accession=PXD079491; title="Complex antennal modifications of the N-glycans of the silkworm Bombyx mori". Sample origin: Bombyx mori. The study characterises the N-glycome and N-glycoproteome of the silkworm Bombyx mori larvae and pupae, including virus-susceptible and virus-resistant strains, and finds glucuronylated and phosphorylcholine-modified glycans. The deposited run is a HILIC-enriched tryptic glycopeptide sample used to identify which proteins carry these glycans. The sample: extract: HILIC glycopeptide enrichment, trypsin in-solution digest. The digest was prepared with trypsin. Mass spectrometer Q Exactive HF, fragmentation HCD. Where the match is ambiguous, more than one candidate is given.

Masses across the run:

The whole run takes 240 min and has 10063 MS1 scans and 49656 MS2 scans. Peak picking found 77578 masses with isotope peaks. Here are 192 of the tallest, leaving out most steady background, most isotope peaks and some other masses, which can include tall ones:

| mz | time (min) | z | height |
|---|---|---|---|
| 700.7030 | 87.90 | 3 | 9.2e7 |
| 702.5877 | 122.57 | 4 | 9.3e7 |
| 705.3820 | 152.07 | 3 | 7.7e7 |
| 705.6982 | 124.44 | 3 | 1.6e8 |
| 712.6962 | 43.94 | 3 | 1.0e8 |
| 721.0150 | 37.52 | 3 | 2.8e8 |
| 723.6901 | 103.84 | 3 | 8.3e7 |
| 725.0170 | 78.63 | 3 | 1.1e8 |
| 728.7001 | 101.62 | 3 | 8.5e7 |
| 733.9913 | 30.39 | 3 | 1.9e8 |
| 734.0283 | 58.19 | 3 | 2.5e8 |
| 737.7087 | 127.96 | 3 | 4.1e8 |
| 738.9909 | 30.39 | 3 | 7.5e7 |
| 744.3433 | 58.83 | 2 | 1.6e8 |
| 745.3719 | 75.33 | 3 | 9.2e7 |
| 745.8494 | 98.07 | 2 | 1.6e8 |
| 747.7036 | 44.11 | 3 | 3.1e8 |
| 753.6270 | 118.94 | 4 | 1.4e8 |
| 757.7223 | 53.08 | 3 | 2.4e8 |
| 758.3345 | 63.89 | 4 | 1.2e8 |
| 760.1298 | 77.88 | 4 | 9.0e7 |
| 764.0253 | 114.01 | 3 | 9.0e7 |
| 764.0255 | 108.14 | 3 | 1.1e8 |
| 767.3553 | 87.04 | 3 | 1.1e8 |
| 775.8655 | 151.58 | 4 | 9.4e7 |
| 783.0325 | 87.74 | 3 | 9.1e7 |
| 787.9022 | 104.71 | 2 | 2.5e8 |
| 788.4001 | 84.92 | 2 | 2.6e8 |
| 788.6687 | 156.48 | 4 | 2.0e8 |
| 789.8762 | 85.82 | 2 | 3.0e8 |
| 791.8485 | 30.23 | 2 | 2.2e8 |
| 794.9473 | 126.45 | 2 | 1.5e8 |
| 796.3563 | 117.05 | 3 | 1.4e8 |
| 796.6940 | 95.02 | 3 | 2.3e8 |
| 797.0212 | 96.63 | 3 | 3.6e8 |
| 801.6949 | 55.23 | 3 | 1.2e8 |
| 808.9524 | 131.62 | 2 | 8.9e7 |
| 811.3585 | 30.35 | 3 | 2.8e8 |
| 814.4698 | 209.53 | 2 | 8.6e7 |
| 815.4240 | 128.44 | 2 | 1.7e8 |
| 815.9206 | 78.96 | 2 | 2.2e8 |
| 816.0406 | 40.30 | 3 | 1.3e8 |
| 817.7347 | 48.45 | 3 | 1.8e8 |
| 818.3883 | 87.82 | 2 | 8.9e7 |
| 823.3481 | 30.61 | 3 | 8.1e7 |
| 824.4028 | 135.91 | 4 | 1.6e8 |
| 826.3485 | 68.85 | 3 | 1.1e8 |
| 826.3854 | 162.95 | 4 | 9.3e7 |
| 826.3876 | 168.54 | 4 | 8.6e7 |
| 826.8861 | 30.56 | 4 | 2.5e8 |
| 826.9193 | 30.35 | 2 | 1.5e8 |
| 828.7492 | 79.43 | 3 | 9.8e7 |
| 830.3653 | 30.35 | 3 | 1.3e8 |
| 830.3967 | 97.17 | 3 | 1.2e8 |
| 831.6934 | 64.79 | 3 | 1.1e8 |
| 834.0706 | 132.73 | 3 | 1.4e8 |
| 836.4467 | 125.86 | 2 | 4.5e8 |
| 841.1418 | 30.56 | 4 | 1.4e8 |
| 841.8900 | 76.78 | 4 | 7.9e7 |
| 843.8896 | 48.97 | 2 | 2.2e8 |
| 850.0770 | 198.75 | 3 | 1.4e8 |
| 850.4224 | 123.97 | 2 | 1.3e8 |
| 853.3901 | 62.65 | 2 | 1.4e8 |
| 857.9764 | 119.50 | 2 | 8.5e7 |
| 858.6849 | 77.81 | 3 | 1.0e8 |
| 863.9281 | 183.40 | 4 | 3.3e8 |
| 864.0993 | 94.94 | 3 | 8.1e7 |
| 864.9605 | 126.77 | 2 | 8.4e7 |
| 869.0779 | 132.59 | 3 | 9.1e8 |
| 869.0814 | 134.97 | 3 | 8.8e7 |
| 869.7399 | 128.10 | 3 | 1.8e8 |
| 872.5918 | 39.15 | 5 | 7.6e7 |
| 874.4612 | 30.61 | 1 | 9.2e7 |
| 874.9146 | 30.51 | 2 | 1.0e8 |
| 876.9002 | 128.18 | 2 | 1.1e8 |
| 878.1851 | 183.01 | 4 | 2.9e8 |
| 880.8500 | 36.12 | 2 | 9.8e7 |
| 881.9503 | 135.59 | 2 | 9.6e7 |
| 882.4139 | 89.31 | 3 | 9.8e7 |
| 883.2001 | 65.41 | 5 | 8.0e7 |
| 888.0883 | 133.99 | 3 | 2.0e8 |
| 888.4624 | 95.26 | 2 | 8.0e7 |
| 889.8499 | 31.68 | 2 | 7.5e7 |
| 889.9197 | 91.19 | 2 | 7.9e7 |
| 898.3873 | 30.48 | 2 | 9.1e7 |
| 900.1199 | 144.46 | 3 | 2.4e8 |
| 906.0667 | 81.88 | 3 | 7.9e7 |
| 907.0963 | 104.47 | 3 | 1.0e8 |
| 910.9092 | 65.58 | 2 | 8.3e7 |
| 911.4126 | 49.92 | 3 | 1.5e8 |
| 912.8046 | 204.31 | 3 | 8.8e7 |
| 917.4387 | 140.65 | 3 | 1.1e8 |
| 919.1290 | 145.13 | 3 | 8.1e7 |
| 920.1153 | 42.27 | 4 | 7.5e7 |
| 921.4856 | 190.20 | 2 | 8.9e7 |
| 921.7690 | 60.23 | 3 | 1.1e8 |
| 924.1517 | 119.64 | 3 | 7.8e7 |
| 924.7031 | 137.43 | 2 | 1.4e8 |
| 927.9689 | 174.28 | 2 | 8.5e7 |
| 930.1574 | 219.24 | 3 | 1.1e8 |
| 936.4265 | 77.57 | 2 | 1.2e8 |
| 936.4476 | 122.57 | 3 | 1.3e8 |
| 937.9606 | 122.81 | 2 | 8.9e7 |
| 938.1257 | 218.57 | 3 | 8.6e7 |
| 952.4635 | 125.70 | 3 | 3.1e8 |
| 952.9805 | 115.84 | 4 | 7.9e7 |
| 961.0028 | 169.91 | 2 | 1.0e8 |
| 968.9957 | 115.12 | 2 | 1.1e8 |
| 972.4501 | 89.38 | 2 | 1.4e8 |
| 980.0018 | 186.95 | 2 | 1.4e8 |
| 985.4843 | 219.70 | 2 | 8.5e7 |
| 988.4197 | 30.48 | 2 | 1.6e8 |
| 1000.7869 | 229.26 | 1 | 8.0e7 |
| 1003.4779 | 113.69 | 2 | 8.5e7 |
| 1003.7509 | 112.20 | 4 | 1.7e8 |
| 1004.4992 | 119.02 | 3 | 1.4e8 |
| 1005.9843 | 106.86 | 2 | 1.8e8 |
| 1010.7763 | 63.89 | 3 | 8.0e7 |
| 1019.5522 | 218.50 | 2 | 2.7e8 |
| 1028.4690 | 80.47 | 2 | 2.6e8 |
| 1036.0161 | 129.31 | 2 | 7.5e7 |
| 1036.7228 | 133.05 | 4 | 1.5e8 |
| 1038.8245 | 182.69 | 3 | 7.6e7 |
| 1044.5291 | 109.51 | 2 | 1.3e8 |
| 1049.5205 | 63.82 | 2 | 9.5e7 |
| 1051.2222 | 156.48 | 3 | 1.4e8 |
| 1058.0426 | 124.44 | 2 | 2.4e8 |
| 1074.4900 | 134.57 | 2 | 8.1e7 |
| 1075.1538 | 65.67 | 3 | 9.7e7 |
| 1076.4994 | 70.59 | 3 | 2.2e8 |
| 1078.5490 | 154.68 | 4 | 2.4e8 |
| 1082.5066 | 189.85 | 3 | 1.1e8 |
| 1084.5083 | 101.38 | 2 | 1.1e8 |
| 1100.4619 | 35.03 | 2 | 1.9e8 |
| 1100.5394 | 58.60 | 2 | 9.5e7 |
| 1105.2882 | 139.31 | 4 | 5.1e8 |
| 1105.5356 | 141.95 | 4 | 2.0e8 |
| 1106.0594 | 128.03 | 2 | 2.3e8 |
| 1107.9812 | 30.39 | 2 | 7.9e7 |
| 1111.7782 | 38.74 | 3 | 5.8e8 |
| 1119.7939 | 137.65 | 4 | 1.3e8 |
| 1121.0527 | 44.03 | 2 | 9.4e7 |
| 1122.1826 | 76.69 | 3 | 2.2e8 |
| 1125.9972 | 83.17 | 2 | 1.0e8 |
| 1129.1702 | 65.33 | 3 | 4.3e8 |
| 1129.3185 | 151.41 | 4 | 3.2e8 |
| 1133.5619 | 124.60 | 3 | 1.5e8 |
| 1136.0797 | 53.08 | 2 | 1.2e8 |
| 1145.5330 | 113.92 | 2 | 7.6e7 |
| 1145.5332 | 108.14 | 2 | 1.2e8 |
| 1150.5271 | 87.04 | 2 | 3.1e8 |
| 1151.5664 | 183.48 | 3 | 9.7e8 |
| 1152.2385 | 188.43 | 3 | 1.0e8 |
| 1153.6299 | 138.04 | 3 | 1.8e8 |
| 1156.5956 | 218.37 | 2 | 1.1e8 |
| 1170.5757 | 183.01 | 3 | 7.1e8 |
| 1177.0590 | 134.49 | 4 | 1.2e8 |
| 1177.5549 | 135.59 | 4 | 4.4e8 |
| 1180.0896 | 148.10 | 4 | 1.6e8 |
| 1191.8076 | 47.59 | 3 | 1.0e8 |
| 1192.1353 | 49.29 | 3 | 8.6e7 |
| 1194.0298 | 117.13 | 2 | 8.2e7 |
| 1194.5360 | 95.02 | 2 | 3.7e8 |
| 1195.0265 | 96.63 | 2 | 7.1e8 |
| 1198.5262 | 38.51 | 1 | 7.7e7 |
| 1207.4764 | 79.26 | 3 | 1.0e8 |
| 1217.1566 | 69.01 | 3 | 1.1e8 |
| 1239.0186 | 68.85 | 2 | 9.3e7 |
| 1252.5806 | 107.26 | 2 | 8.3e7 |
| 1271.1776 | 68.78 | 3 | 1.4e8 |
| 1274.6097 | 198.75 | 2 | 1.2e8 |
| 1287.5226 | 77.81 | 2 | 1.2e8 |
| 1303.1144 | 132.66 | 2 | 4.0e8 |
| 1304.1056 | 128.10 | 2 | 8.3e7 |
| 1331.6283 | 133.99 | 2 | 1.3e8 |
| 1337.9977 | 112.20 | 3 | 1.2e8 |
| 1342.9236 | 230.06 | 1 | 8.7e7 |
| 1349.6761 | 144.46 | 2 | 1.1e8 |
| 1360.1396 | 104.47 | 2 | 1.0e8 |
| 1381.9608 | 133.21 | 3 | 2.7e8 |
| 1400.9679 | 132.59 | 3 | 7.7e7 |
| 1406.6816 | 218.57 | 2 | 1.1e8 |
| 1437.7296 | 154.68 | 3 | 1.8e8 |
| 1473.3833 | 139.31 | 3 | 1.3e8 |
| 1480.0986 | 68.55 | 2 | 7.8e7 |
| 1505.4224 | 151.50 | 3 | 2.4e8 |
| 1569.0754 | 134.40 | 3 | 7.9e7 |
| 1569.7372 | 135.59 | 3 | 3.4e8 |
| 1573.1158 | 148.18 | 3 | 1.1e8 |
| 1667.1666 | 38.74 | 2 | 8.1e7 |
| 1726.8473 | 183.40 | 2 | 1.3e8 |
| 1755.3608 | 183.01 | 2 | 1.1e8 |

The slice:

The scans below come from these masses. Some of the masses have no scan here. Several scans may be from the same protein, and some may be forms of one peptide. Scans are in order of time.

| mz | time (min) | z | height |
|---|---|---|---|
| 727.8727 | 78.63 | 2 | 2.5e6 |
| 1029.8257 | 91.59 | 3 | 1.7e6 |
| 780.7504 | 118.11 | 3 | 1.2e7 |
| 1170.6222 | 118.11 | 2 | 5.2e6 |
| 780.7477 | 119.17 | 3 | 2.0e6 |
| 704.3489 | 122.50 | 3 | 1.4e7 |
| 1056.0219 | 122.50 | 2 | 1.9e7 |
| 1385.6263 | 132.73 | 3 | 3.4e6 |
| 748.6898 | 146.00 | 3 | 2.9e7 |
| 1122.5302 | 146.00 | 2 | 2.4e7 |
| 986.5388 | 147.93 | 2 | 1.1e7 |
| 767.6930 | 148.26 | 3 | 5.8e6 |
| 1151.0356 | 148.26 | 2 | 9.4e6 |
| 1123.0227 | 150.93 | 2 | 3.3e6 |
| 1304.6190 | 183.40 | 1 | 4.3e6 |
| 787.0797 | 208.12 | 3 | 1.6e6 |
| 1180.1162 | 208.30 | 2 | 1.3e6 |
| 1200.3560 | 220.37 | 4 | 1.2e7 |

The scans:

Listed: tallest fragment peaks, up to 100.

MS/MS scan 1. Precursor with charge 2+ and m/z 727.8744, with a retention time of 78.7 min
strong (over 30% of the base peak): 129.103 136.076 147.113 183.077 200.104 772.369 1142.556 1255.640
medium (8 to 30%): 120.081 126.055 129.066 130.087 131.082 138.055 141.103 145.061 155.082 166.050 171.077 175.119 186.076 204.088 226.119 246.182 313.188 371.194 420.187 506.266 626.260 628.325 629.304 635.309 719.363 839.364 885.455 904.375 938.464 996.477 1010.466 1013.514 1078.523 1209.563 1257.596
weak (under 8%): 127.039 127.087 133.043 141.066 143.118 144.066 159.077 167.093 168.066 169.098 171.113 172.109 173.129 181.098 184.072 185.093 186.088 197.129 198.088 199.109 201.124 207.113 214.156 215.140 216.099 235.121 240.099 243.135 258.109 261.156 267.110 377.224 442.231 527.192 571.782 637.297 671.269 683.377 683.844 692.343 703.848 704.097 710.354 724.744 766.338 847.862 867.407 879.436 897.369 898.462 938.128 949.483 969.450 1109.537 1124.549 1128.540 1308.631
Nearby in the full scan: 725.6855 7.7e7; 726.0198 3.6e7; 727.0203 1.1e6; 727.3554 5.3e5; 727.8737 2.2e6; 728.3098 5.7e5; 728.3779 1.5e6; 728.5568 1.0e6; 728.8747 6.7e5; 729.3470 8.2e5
Match: AQIEQIHEEMVK, probability 99%
Protein: K Homology domain-containing protein (A0A8R2QUL6)
Assignments:
200.104: b2
129.103: y1-H2O
147.113: y1
1142.556: y9
772.369: y6
183.077: b2-NH3
1255.640: y10
130.087: y1-NH3
885.455: y7
1013.514: y8
628.325: y10^2+
313.188: b3
635.309: y5
996.477: y8-NH3
1078.523: b9
246.182: y2
1209.563: b10
506.266: y4
371.194: int QIE
719.363: precursor-NH3^2+
1308.631: b11
258.109: int EQ
442.231: b4
243.135: int IE
1124.549: y9-H2O
172.109: a2
683.844: y11-NH3^2+
949.483: b8
240.099: int EQ-H2O
377.224: y3
215.140: int IE-CO
527.192: int HEEM
267.110: int HE
571.782: y9^2+
683.377: b6

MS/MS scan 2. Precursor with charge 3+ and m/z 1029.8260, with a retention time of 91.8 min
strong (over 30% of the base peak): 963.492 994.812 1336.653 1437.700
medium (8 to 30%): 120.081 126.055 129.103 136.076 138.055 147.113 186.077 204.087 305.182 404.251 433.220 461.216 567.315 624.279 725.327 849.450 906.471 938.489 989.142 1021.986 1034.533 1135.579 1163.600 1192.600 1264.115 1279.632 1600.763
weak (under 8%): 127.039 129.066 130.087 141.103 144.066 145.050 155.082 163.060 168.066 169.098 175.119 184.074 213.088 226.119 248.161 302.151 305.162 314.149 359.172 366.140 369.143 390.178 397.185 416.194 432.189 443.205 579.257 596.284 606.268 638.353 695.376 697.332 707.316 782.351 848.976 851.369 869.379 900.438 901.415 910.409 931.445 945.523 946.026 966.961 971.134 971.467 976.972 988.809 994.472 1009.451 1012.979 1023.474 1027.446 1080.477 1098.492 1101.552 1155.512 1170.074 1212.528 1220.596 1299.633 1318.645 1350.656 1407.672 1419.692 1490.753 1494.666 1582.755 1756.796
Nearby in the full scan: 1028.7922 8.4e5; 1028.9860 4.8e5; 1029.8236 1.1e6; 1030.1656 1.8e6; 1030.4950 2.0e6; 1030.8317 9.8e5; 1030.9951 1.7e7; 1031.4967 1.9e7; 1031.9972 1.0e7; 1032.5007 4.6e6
Match: PSMVSGGYVANSSNC(+57.02)ISGVC(+57.02)SVRGGEGRSR, probability 30%; (+57.02)-APDTASTHEFPTMPGAQQPQPSPAAWGPR, probability 10%
More than one peptide fits the precursor and some of the fragments.
Assignments, assuming the first:
136.076: immonium Y
175.119: y1
931.445: b10-H2O
1012.979: y19^2+
1220.596: y11
397.185: b4-H2O

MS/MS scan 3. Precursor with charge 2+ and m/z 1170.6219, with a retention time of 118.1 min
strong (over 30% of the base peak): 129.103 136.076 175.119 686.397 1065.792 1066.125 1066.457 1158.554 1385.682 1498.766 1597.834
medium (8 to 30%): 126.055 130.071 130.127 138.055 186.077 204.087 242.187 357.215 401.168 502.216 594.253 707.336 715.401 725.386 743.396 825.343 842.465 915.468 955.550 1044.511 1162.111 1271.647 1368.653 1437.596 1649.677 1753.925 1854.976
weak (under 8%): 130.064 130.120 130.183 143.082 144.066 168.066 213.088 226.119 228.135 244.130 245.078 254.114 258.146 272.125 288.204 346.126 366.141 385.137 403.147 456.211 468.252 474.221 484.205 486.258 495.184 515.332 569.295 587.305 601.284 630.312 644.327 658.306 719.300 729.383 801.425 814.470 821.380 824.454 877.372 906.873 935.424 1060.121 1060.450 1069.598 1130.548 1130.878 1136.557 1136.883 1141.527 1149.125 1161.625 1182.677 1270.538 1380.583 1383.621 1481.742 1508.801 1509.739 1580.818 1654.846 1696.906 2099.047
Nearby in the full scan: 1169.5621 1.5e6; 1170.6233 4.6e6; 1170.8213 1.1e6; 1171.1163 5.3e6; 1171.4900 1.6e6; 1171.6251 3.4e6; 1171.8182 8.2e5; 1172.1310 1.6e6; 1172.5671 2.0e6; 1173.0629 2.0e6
Match: LKDETGVVININENDGNNIIR, probability 99%
Protein: K Homology domain-containing protein (A0A8R2QUL6)
Assignments:
1385.682: y12
1498.766: y13
1597.834: y14
686.397: y6
1158.554: y10
175.119: y1
743.396: b7
842.465: b8
1271.647: y11
1753.925: y16
1162.111: precursor-NH3^2+
955.550: b9
915.468: y8
357.215: b3
715.401: a7
1044.511: y9
242.187: b2
1854.976: y17
1368.653: y12-NH3
725.386: b7-H2O
1696.906: y15
486.258: b4
474.221: int KDET
1182.677: b11
814.470: a8
1654.846: b15
288.204: y2
403.147: int DETG
1141.527: y10-NH3
801.425: y7
587.305: b5
1069.598: b10
1481.742: y13-NH3
515.332: y4
2099.047: y19
824.454: b8-H2O
644.327: b6
258.146: int TGV
244.130: int KD
1580.818: y14-NH3
245.078: int DE
346.126: int DET
228.135: int IN
569.295: b5-H2O

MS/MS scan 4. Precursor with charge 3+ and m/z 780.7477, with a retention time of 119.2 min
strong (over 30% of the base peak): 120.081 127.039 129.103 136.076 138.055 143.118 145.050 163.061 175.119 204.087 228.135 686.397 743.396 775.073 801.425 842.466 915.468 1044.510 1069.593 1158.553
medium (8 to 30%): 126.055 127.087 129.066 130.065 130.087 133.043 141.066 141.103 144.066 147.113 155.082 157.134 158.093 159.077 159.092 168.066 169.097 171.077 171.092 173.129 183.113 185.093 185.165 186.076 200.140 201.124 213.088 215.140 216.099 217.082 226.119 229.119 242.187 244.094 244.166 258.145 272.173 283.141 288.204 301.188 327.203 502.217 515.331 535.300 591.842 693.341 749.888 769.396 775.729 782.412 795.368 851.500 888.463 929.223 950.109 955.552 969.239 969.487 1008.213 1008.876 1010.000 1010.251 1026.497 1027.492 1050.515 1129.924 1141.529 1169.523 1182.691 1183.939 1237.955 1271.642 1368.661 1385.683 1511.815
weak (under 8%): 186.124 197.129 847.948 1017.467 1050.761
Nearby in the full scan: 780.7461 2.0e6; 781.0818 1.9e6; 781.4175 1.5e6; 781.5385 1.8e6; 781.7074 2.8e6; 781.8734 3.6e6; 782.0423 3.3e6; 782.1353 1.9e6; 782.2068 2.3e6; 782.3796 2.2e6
Same neutral mass as scan 3, at another charge. The peaks in common include scan 3's y4, y6, y7, y8, y9, y10, y11 and y12.
Match: LKDETGVVININENDGNNIIR, probability 99%
Protein: K Homology domain-containing protein (A0A8R2QUL6)
Assignments:
1158.553: y10
175.119: y1
842.466: b8
915.468: y8
743.396: b7
686.397: y6
775.073: precursor-NH3^3+
1069.593: b10
1044.510: y9
801.425: y7
242.187: b2
955.552: b9
1141.529: y10-NH3
288.204: y2
1385.683: y12
535.300: b10^2+
1271.642: y11
1027.492: y9-NH3
515.331: y4
693.341: y12^2+
749.888: y13^2+
1026.497: y9-H2O
258.145: int TGV
327.203: int VIN
158.093: y1-NH3
591.842: b11^2+
1368.661: y12-NH3

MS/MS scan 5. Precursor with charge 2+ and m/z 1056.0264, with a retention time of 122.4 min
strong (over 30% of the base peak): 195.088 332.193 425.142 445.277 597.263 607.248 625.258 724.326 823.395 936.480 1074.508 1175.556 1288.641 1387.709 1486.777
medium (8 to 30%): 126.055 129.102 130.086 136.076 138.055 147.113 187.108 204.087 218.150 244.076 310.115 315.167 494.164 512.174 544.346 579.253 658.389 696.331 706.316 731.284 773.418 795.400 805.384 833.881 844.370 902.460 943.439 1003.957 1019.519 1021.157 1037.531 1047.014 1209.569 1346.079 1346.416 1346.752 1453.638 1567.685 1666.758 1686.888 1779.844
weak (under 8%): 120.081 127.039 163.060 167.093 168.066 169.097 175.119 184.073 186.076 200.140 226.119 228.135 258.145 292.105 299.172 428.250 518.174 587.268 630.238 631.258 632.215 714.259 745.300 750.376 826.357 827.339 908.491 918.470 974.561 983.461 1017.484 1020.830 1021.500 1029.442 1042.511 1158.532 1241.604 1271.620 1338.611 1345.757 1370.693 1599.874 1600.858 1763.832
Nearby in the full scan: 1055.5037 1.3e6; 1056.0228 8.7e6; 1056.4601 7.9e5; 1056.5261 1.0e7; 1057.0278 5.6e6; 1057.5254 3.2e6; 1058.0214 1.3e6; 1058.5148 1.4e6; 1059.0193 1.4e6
Match: HGDDSIVVITGDEDNVLNAK, probability 99%
Protein: K Homology domain-containing protein (A0A8R2QUL6)
Assignments:
823.395: b8
724.326: b7
936.480: b9
1175.556: y11
1288.641: y12
607.248: b6-H2O
625.258: b6
1387.709: y13
332.193: y3
425.142: b4
445.277: y4
1486.777: y14
195.088: b2
1074.508: y10
597.263: a6
512.174: b5
129.102: y1-H2O
218.150: y2
658.389: y6
696.331: a7
1037.531: b10
147.113: y1
310.115: b3
1047.014: precursor-H2O^2+
1666.758: b16
706.316: b7-H2O
795.400: a8
902.460: y8
494.164: b5-H2O
1567.685: b15
805.384: b8-H2O
315.167: y3-NH3
1209.569: b12
130.086: y1-NH3
1686.888: y16
1453.638: b14
1019.519: b10-H2O
773.418: y7
833.881: b16^2+
1779.844: b17
544.346: y5
228.135: int LN
1158.532: y11-NH3
167.093: a2
1017.484: y9
908.491: a9
1271.620: y12-NH3
1370.693: y13-NH3
428.250: y4-NH3
1599.874: y15
918.470: b9-H2O
200.140: y2-H2O
292.105: b3-H2O
299.172: int LNA
1338.611: b13

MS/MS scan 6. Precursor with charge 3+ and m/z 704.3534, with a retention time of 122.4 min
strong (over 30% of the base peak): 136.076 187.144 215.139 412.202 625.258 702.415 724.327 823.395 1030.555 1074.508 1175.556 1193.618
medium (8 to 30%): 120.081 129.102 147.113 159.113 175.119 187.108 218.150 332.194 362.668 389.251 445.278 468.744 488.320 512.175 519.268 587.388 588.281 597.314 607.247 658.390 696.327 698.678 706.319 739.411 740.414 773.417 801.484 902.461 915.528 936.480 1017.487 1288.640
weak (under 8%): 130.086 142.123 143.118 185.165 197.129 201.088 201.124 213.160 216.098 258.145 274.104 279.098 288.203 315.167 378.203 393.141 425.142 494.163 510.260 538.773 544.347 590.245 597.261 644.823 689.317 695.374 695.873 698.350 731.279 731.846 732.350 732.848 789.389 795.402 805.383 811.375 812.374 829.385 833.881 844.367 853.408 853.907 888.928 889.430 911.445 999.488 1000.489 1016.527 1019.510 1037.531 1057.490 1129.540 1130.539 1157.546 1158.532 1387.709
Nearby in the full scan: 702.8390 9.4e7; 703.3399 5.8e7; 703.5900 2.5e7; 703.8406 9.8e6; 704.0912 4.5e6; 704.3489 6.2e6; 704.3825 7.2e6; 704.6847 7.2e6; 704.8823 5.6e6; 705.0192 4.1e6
Same neutral mass as scan 5, in a different charge state and at about the same time. Recurring here: scan 5's y6, y7, y8, y9, y10, y11, y12 and y13.
Match: HGDDSIVVITGDEDNVLNAK, probability 99%
Protein: K Homology domain-containing protein (A0A8R2QUL6)
Assignments:
724.327: b7
823.395: b8
1074.508: y10
1175.556: y11
625.258: b6
412.202: b8^2+
332.194: y3
445.278: y4
936.480: b9
607.247: b6-H2O
362.668: b7^2+
519.268: b10^2+
1017.487: y9
468.744: b9^2+
773.417: y7
147.113: y1
218.150: y2
129.102: y1-H2O
1288.640: y12
902.461: y8
512.175: b5
588.281: y11^2+
698.678: precursor-NH3^3+
658.390: y6
706.319: b7-H2O
795.402: a8
185.165: int IV-CO
833.881: b16^2+
698.350: precursor-H2O^3+
130.086: y1-NH3
597.261: a6
805.383: b8-H2O
544.347: y5
644.823: y12^2+
1158.532: y11-NH3
425.142: b4
1019.510: b10-H2O
494.163: b5-H2O
315.167: y3-NH3
213.160: int IV
378.203: y7-H2O^2+
274.104: int TGD
1057.490: y10-NH3
1157.546: y11-H2O
538.773: b11-H2O^2+
1037.531: b10
201.124: y2-NH3
510.260: b10-H2O^2+
1387.709: y13
Probable co-eluting peptide: TLYDNVDVVTIR [z=2] - y1 175.119, b2 215.139, y2 288.203, y3 389.251, y4 488.320, y5 587.388, y6 702.415, y7 801.484, y8 915.528, y9 1030.555, y10 1193.618

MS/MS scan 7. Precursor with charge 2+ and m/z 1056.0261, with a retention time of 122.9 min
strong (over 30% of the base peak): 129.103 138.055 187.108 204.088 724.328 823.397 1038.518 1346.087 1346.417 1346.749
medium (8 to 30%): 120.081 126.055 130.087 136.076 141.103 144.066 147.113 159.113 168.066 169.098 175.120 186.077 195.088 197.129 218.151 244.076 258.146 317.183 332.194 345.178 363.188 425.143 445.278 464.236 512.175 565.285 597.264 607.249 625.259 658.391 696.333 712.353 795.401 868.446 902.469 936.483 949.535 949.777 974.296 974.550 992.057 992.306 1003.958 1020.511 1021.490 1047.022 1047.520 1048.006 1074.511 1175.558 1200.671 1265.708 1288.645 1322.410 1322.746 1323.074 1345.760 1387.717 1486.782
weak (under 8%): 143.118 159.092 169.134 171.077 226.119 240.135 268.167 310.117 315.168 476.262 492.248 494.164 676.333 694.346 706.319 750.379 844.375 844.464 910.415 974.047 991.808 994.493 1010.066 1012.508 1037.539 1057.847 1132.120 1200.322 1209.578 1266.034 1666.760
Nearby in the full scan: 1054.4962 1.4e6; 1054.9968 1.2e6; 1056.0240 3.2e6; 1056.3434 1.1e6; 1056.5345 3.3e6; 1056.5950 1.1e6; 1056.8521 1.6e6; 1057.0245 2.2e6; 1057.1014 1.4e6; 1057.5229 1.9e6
Same precursor as scan 5. Shared peaks include scan 5's y4, y6, y8, y10, y11, y12, y13 and y14.
Match: HGDDSIVVITGDEDNVLNAK, probability 99%
Protein: K Homology domain-containing protein (A0A8R2QUL6)
Assignments:
823.397: b8
724.328: b7
129.103: y1-H2O
936.483: b9
1175.558: y11
1288.645: y12
625.259: b6
607.249: b6-H2O
1387.717: y13
147.113: y1
445.278: y4
332.194: y3
425.143: b4
195.088: b2
1486.782: y14
1074.511: y10
597.264: a6
512.175: b5
658.391: y6
1047.520: precursor-H2O^2+ M+1
696.333: a7
218.151: y2
130.087: y1-NH3
795.401: a8
1047.022: precursor-H2O^2+
902.469: y8
1037.539: b10
494.164: b5-H2O
706.319: b7-H2O
315.168: y3-NH3
1209.578: b12
310.117: b3
1666.760: b16

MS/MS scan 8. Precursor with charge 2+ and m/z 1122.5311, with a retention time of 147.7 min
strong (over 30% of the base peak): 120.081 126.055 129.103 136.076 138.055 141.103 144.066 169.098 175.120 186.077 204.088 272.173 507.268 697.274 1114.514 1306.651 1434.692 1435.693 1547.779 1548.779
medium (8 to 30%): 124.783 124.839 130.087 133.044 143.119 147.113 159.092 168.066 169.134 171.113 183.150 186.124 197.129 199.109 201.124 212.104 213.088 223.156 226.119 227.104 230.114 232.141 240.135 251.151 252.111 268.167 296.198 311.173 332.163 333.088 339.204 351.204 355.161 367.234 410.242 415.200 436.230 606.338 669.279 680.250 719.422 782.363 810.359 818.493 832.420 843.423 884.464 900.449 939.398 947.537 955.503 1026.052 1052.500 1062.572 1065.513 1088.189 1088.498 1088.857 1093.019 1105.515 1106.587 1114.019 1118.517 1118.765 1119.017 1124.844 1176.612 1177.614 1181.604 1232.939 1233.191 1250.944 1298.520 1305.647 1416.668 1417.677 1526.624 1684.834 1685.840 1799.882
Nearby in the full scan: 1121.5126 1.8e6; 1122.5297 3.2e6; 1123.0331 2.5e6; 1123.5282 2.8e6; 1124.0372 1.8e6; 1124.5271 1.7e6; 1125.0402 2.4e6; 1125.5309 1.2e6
Match: DGC(+57.02)LNHIEENDEVLVAGFGR, probability 99%
Protein: Small ribosomal subunit protein uS12 (S23, Q66SV4)
Assignments:
1435.693: y13 M+1
1114.514: precursor-NH3^2+ M+1
1434.692: y13
697.274: b6
175.120: y1
507.268: y5
120.081: immonium F
1306.651: y12 M+1
1547.779: y14
333.088: b3
1685.840: y15 M+1
1114.019: precursor-NH3^2+
810.359: b7
669.279: a6
1305.647: y12
436.230: y4
947.537: y9
1177.614: y11 M+1
719.422: y7
1176.612: y11
133.044: immonium C(cam)
606.338: y6
1417.677: y13-NH3
1684.834: y15
939.398: b8
232.141: y2
782.363: a7
1062.572: y10
680.250: b6-NH3
818.493: y8

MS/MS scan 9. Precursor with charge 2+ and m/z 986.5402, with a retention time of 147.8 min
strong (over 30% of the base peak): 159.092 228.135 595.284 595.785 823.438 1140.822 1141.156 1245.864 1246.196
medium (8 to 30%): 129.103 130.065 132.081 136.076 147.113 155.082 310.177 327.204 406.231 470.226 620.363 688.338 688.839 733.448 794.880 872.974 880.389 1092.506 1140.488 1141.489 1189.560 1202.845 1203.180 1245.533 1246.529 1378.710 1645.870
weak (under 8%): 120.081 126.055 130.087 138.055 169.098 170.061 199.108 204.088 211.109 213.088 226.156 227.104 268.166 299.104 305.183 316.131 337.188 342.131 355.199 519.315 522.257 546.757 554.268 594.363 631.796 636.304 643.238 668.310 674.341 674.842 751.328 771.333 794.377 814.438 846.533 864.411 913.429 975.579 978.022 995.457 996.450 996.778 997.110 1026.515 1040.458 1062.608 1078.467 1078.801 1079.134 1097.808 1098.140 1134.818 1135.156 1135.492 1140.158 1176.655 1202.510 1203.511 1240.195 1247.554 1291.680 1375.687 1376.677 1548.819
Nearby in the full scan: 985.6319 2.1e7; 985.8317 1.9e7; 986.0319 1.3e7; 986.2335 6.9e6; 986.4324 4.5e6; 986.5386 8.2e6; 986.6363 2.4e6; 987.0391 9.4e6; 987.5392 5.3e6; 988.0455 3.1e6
Match: INVPGISDNSEIITITGTK, probability 99%
Protein: K Homology domain-containing protein (A0A8R2QUL6)
Assignments:
823.438: y16^2+
228.135: b2
1645.870: y16
1378.710: y13
129.103: y1-H2O
310.177: b3-NH3
872.974: y17^2+
406.231: y4
620.363: y6
327.204: b3
147.113: y1
470.226: int PGISD
733.448: y7
1291.680: y12
1176.655: y11
268.166: int PGI
1548.819: y15
594.363: b6
130.087: y1-NH3
1062.608: y10
211.109: b2-NH3
305.183: y3
846.533: y8
814.438: y16-H2O^2+
355.199: int PGIS
975.579: y9
519.315: y5
978.022: precursor-NH3^2+

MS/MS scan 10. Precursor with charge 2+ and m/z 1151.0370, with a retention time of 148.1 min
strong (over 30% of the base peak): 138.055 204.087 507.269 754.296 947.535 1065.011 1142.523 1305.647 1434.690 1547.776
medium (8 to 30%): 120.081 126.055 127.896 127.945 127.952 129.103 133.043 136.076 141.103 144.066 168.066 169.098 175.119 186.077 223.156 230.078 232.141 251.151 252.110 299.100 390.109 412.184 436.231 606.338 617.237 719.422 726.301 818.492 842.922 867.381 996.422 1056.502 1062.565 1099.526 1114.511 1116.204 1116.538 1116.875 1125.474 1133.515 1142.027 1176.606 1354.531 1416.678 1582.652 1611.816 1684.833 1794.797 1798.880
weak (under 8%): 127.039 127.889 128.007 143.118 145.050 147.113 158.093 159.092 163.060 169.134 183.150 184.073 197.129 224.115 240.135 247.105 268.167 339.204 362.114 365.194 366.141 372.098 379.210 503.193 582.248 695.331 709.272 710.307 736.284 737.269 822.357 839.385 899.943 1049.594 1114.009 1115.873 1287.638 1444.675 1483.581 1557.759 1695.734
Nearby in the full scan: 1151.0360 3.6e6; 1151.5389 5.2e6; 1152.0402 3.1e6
Against scan 8, this peptide measures about 57.01 Da heavier. The peaks in common include that scan's y8, y9, y10, y11, y12, y13, y14 and y15. Moved by the same mass: scan 8's b3 to 390.109, b6 to 754.296, b7 to 867.381, b8 to 996.422.
Match: (+57.02)-DGC(+57.02)LNHIEENDEVLVAGFGR, probability 55%; D(+57.02)GC(+57.02)LNHIEENDEVLVAGFGR, probability 30%
The fragments leave the site open.
Protein: Small ribosomal subunit protein uS12 (S23, Q66SV4)
Assignments, assuming the first:
1434.690: y13
754.296: b6
1547.776: y14
507.269: y5
1142.523: precursor-NH3^2+
1305.647: y12
1065.011: y19^2+
947.535: y9
390.109: b3
1176.606: y11
436.231: y4
719.422: y7
606.338: y6
867.381: b7
1684.833: y15
726.301: a6
175.119: y1
133.043: immonium C(cam)
842.922: y15^2+
1142.027: precursor-H2O^2+
120.081: immonium F
818.492: y8
996.422: b8
1798.880: y16
232.141: y2
1416.678: y13-H2O
1062.565: y10
230.078: b2
252.110: int NH
617.237: b5
1354.531: b11
1582.652: b13
223.156: int HI-CO
1056.502: y19-NH3^2+
251.151: int HI
1794.797: b15
1125.474: b9
899.943: y16^2+
503.193: b4
1483.581: b12
839.385: a7
1695.734: b14
365.194: int LNH
379.210: y3
1287.638: y12-H2O
158.093: y1-NH3
224.115: int NH-CO
362.114: a3
372.098: b3-H2O
737.269: b6-NH3
736.284: b6-H2O

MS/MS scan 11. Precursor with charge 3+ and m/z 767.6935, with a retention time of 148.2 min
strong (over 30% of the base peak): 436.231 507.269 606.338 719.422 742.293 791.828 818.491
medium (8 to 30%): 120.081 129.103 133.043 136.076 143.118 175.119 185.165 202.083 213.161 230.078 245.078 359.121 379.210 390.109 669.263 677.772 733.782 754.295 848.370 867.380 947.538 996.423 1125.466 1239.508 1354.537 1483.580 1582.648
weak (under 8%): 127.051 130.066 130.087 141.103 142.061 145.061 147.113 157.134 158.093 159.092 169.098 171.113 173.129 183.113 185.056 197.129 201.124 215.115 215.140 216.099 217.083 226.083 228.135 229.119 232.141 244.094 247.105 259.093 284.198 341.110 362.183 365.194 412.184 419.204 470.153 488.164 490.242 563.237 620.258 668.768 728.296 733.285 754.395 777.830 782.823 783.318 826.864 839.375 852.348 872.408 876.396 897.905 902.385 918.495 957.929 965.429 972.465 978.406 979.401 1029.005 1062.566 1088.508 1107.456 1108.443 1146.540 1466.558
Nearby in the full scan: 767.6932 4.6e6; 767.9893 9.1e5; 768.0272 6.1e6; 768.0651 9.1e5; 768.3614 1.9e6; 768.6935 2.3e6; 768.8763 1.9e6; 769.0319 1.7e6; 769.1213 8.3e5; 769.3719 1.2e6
Match: (+57.02)-DGC(+57.02)LNHIEENDEVLVAGFGR, probability 30%; D(+57.02)GC(+57.02)LNHIEENDEVLVAGFGR, probability 25%
The fragments leave the site open.
Protein: Small ribosomal subunit protein uS12 (S23, Q66SV4), if the peptide is right
Assignments, assuming the first:
719.422: y7
507.269: y5
606.338: y6
436.231: y4
742.293: b12^2+
791.828: b13^2+
818.491: y8
677.772: b11^2+
996.423: b8
120.081: immonium F
1483.580: b12
1125.466: b9
230.078: b2
867.380: b7
185.165: int VL-CO
175.119: y1
848.370: b14^2+
733.782: b12-NH3^2+
754.295: b6
245.078: int DE
1354.537: b11
1582.648: b13
133.043: immonium C(cam)
213.161: int VL
359.121: int END
202.083: a2
1239.508: b10
390.109: b3
379.210: y3
947.538: y9
669.263: b11-NH3^2+
143.118: int VA-CO
232.141: y2
897.905: b15^2+
783.318: b13-NH3^2+
158.093: y1-NH3
215.115: y2-NH3
201.124: int EV-CO
1062.566: y10
488.164: int EEND
145.061: a1
341.110: int END-H2O
733.285: b12-H2O^2+
171.113: int VA
563.237: b9^2+
620.258: b10^2+
1466.558: b12-NH3
668.768: b11-H2O^2+
979.401: b8-NH3
978.406: b8-H2O
216.099: int EN-CO
228.135: int LN
284.198: int LVA
419.204: y4-NH3
782.823: b13-H2O^2+
1108.443: b9-NH3
362.183: y3-NH3
1107.456: b9-H2O
490.242: y5-NH3
244.094: int EN
259.093: int EE
226.083: int EN-H2O
217.083: int DE-CO
229.119: int EV
365.194: int LNH

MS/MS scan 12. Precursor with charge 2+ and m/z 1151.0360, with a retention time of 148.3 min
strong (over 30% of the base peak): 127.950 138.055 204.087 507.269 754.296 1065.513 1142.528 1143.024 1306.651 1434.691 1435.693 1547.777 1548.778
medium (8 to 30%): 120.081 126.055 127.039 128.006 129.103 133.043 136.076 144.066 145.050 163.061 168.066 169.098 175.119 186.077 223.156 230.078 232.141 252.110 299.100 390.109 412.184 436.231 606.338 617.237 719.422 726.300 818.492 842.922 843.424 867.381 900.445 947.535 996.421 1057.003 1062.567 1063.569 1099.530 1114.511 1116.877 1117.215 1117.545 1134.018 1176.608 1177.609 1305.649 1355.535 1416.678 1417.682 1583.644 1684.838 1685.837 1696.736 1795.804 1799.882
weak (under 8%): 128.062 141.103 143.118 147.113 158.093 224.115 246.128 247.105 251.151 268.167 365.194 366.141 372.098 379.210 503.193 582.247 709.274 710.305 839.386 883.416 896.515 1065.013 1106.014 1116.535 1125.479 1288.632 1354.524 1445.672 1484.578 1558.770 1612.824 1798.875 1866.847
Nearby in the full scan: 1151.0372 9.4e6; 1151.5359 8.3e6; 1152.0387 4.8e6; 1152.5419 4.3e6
Relative to scan 8, the neutral mass is about 57.01 Da heavier. Shared peaks include scan 8's y8, y9, y10, y11, y12, y13, y14 and y15. Moved by the same mass: scan 8's b6 to 754.296, b7 to 867.381, b8 to 996.421.
Match: (+57.02)-DGC(+57.02)LNHIEENDEVLVAGFGR, probability 80%; D(+57.02)GC(+57.02)LNHIEENDEVLVAGFGR, probability 10%
The fragments leave the site open.
Protein: Small ribosomal subunit protein uS12 (S23, Q66SV4)
Assignments, assuming the first:
1435.693: y13 M+1
1143.024: precursor-NH3^2+ M+1
1434.691: y13
507.269: y5
754.296: b6
1142.528: precursor-NH3^2+
1306.651: y12 M+1
1547.777: y14
390.109: b3
436.231: y4
947.535: y9
175.119: y1
1305.649: y12
606.338: y6
719.422: y7
1177.609: y11 M+1
726.300: a6
867.381: b7
133.043: immonium C(cam)
1176.608: y11
1417.682: y13-H2O M+1
120.081: immonium F
232.141: y2
818.492: y8
996.421: b8
1684.838: y15
1063.569: y10 M+1
230.078: b2
617.237: b5
1062.567: y10
1416.678: y13-H2O
842.922: y15^2+
365.194: int LNH
503.193: b4
1065.013: y19^2+
1288.632: y12-NH3
379.210: y3
839.386: a7
372.098: b3-H2O
158.093: y1-NH3
1798.875: y16

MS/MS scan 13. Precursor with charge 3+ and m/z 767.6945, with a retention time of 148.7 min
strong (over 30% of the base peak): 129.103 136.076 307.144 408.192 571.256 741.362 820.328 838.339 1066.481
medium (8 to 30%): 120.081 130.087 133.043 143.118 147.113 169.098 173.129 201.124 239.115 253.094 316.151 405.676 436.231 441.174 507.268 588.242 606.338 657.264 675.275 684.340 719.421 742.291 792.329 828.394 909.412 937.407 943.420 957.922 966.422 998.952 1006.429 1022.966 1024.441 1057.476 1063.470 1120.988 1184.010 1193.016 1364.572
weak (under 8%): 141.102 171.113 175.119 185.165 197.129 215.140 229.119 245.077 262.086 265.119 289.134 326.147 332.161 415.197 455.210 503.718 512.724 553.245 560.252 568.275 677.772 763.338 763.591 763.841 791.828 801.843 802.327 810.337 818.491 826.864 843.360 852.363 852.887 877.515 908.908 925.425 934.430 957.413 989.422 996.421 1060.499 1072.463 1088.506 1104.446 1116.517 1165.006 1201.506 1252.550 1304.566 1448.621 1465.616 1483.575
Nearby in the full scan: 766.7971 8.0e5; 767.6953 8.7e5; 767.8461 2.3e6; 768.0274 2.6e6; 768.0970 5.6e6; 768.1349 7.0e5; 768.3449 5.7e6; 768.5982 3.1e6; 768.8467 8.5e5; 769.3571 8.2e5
Match: (+57.02)-DGC(+57.02)LNHIEENDEVLVAGFGR, probability 15%; DGC(+57.02)LNH(+57.02)IEENDEVLVAGFGR, probability 15%
The fragments leave the site open.
Protein: Small ribosomal subunit protein uS12 (S23, Q66SV4), if the peptide is right
Assignments, assuming the first:
120.081: immonium F
719.421: y7
507.268: y5
606.338: y6
436.231: y4
133.043: immonium C(cam)
742.291: b12^2+
792.329: b13^2+ M+1
818.491: y8
175.119: y1
791.828: b13^2+
996.421: b8
677.772: b11^2+
1483.575: b12

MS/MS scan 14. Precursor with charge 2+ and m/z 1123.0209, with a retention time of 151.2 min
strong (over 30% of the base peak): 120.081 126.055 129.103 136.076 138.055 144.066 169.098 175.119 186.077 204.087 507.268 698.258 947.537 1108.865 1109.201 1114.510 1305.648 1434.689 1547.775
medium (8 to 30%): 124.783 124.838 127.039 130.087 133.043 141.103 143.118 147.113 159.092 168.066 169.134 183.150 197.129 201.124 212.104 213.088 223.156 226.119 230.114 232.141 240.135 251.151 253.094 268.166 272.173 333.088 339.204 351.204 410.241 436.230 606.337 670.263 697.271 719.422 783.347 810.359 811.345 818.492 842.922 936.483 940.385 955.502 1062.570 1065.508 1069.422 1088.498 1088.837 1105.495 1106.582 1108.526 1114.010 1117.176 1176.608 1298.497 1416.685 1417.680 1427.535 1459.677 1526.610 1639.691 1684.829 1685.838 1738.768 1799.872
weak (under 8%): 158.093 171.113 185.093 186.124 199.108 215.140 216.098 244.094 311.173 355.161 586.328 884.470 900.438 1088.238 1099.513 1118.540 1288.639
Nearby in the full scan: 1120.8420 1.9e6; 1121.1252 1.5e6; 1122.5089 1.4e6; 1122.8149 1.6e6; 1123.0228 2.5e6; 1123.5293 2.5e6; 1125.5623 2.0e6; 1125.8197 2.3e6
Relative to scan 8, the neutral mass is about 0.98 Da heavier. Recurring here: that scan's y8, y9, y10, y11, y12, y13, y14 and y15. Moved by the same mass: scan 8's b6 to 698.258, b7 to 811.345, b8 to 940.385.
Match: DGC(+57.02)LN(+0.98)HIEENDEVLVAGFGR, probability 99%
Protein: Small ribosomal subunit protein uS12 (S23, Q66SV4)
Assignments:
1434.689: y13
698.258: b6
1547.775: y14
1114.510: precursor-NH3^2+
507.268: y5
1305.648: y12
175.119: y1
120.081: immonium F
947.537: y9
1065.508: y19^2+
670.263: a6
811.345: b7
1176.608: y11
436.230: y4
333.088: b3
606.337: y6
719.422: y7
1114.010: precursor-H2O^2+
842.922: y15^2+
1685.838: y15 M+1
1684.829: y15
940.385: b8
133.043: immonium C(cam)
1417.680: y13-NH3
783.347: a7
1062.570: y10
1799.872: y16
232.141: y2
818.492: y8
1526.610: b13
1416.685: y13-H2O
1738.768: b15
1298.497: b11
1639.691: b14
1427.535: b12
1069.422: b9
900.438: y16^2+
158.093: y1-NH3
1288.639: y12-NH3

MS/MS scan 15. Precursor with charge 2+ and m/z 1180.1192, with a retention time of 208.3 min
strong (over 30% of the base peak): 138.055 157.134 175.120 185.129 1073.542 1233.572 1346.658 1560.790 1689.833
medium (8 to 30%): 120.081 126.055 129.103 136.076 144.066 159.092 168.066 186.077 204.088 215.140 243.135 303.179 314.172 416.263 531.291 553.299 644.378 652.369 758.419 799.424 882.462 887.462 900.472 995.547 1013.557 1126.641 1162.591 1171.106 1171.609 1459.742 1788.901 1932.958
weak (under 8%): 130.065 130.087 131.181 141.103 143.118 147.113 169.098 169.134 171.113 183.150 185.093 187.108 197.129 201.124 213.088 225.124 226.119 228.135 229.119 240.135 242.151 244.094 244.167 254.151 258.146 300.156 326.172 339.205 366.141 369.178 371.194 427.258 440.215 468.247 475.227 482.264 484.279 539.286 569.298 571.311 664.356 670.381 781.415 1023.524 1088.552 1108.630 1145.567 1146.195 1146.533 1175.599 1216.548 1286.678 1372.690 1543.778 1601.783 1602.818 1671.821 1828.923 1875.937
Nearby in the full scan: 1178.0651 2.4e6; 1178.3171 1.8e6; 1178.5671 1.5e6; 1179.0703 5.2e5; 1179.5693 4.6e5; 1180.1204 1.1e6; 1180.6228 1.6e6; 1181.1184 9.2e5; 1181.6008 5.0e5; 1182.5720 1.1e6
Match: ALELGSVETLIC(+57.02)WENLDIQR, probability 99%
Protein: Eukaryotic peptide chain release factor subunit 1 (692937, Q2F5R7)
Assignments:
1233.572: y9
1346.658: y10
1689.833: y13
175.120: y1
1560.790: y12
1073.542: y8
185.129: b2
157.134: a2
314.172: b3
416.263: y3
758.419: y6
531.291: y4
1459.742: y11
887.462: y7
303.179: y2
1171.609: precursor-H2O^2+ M+1
1126.641: b11
995.547: b10-H2O
1013.557: b10
652.369: b7-H2O
1932.958: y16
1788.901: y14
882.462: b9-H2O
243.135: int LE
900.472: b9
1171.106: precursor-H2O^2+
799.424: b8
215.140: int TL
644.378: y5
159.092: immonium W
553.299: b6-H2O
1875.937: y15
197.129: int TL-H2O
143.118: int LG-CO
240.135: int LGS-H2O
670.381: b7
571.311: b6
1216.548: y9-NH3
484.279: b5
427.258: b4
1671.821: y13-H2O
1286.678: b12
258.146: int LGS
242.151: int IQ
201.124: int VE-CO
1108.630: b11-H2O
171.113: int LG
169.098: int SV-H2O
1023.524: y17^2+
1828.923: b16
228.135: int NL
244.094: int EN
229.119: int VE
225.124: int LE-H2O
781.415: b8-H2O
300.156: int ELG
1601.783: b14
187.108: int SV

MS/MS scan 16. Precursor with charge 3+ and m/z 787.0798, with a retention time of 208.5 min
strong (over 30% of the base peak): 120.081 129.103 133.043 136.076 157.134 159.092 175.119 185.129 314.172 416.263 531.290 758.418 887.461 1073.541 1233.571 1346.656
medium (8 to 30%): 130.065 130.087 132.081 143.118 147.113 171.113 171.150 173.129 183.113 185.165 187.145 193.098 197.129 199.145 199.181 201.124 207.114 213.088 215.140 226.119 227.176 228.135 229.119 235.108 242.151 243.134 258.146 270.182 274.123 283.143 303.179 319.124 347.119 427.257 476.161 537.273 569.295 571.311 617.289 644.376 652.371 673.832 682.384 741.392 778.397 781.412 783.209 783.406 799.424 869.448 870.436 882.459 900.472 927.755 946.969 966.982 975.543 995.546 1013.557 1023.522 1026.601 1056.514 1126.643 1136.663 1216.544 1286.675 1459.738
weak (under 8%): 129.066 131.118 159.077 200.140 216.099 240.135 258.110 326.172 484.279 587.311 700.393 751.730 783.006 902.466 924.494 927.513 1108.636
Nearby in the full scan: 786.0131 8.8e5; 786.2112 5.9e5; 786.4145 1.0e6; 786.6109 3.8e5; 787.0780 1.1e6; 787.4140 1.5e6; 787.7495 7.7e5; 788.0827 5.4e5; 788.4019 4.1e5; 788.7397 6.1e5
Same neutral mass as scan 15, in a different charge state and at about the same time. The peaks in common include scan 15's y5, y6, y7, y8, y9, y10, y11 and y17^2+.
Match: ALELGSVETLIC(+57.02)WENLDIQR, probability 99%
Protein: Eukaryotic peptide chain release factor subunit 1 (692937, Q2F5R7)
Assignments:
1233.571: y9
157.134: a2
159.092: immonium W
1073.541: y8
185.129: b2
887.461: y7
758.418: y6
531.290: y4
175.119: y1
314.172: b3
133.043: immonium C(cam)
416.263: y3
1346.656: y10
303.179: y2
644.376: y5
201.124: int VE-CO
617.289: y9^2+
995.546: b10-H2O
882.459: b9-H2O
1126.643: b11
1013.557: b10
143.118: int LG-CO
900.472: b9
215.140: int TL
1216.544: y9-NH3
319.124: int C(+57.02)W-CO
258.146: int LGS
243.134: int LE
229.119: int VE
781.412: b8-H2O
652.371: b7-H2O
870.436: y7-NH3
199.181: int LI-CO
427.257: b4
197.129: int TL-H2O
171.113: int LG
347.119: int C(+57.02)W
187.145: int TL-CO
799.424: b8
1459.738: y11
274.123: int IC(+57.02)
741.392: y6-NH3
869.448: y7-H2O
1056.514: y8-NH3
228.135: int NL
1023.522: y17^2+
571.311: b6
476.161: int C(+57.02)WE
673.832: y10^2+
1286.675: b12
242.151: int IQ
227.176: int LI
537.273: y8^2+
966.982: y16^2+
1108.636: b11-H2O
484.279: b5
240.135: int LGS-H2O
200.140: int NL-CO

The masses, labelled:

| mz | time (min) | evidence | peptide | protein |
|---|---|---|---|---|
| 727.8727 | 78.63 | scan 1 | AQIEQIHEEMVK | K Homology domain-containing protein (A0A8R2QUL6) |
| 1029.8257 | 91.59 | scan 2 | PSMVSGGYVANSSNC(+57.02)ISGVC(+57.02)SVRGGEGRSR (only a guess) | - |
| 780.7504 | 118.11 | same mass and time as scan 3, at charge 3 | LKDETGVVININENDGNNIIR | K Homology domain-containing protein (A0A8R2QUL6) |
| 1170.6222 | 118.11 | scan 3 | LKDETGVVININENDGNNIIR | K Homology domain-containing protein (A0A8R2QUL6) |
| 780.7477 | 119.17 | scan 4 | LKDETGVVININENDGNNIIR | K Homology domain-containing protein (A0A8R2QUL6) |
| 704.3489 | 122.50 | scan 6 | HGDDSIVVITGDEDNVLNAK | K Homology domain-containing protein (A0A8R2QUL6) |
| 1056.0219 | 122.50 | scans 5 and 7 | HGDDSIVVITGDEDNVLNAK | K Homology domain-containing protein (A0A8R2QUL6) |
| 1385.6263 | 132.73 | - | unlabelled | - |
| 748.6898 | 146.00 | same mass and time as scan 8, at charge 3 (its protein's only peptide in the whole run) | DGC(+57.02)LNHIEENDEVLVAGFGR | S23 (rests on one peptide) |
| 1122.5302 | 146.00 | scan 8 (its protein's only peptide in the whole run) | DGC(+57.02)LNHIEENDEVLVAGFGR | S23 (rests on one peptide) |
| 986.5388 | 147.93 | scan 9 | INVPGISDNSEIITITGTK | K Homology domain-containing protein (A0A8R2QUL6) |
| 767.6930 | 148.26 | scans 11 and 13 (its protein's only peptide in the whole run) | (+57.02)-DGC(+57.02)LNHIEENDEVLVAGFGR (only a guess) | S23, if the peptide is right (rests on one peptide) |
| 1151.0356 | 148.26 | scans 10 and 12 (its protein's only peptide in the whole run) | (+57.02)-DGC(+57.02)LNHIEENDEVLVAGFGR (site uncertain) | S23 (rests on one peptide) |
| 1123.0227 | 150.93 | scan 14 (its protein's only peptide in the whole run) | DGC(+57.02)LN(+0.98)HIEENDEVLVAGFGR | S23 (rests on one peptide) |
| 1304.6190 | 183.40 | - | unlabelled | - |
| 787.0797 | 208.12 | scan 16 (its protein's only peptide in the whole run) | ALELGSVETLIC(+57.02)WENLDIQR | Eukaryotic peptide chain release factor subunit 1 (Q2F5R7) (rests on one peptide) |
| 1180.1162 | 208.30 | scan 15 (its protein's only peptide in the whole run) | ALELGSVETLIC(+57.02)WENLDIQR | Eukaryotic peptide chain release factor subunit 1 (Q2F5R7) (rests on one peptide) |
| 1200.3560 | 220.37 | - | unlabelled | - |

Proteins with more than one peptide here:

- Scans 1, 3, 4, 5, 6, 7 and 9: 4 peptides of K Homology domain-containing protein (A0A8R2QUL6). These scans cover residues 179-197, 277-288, 456-476 and 1141-1160 of its 1246 residues.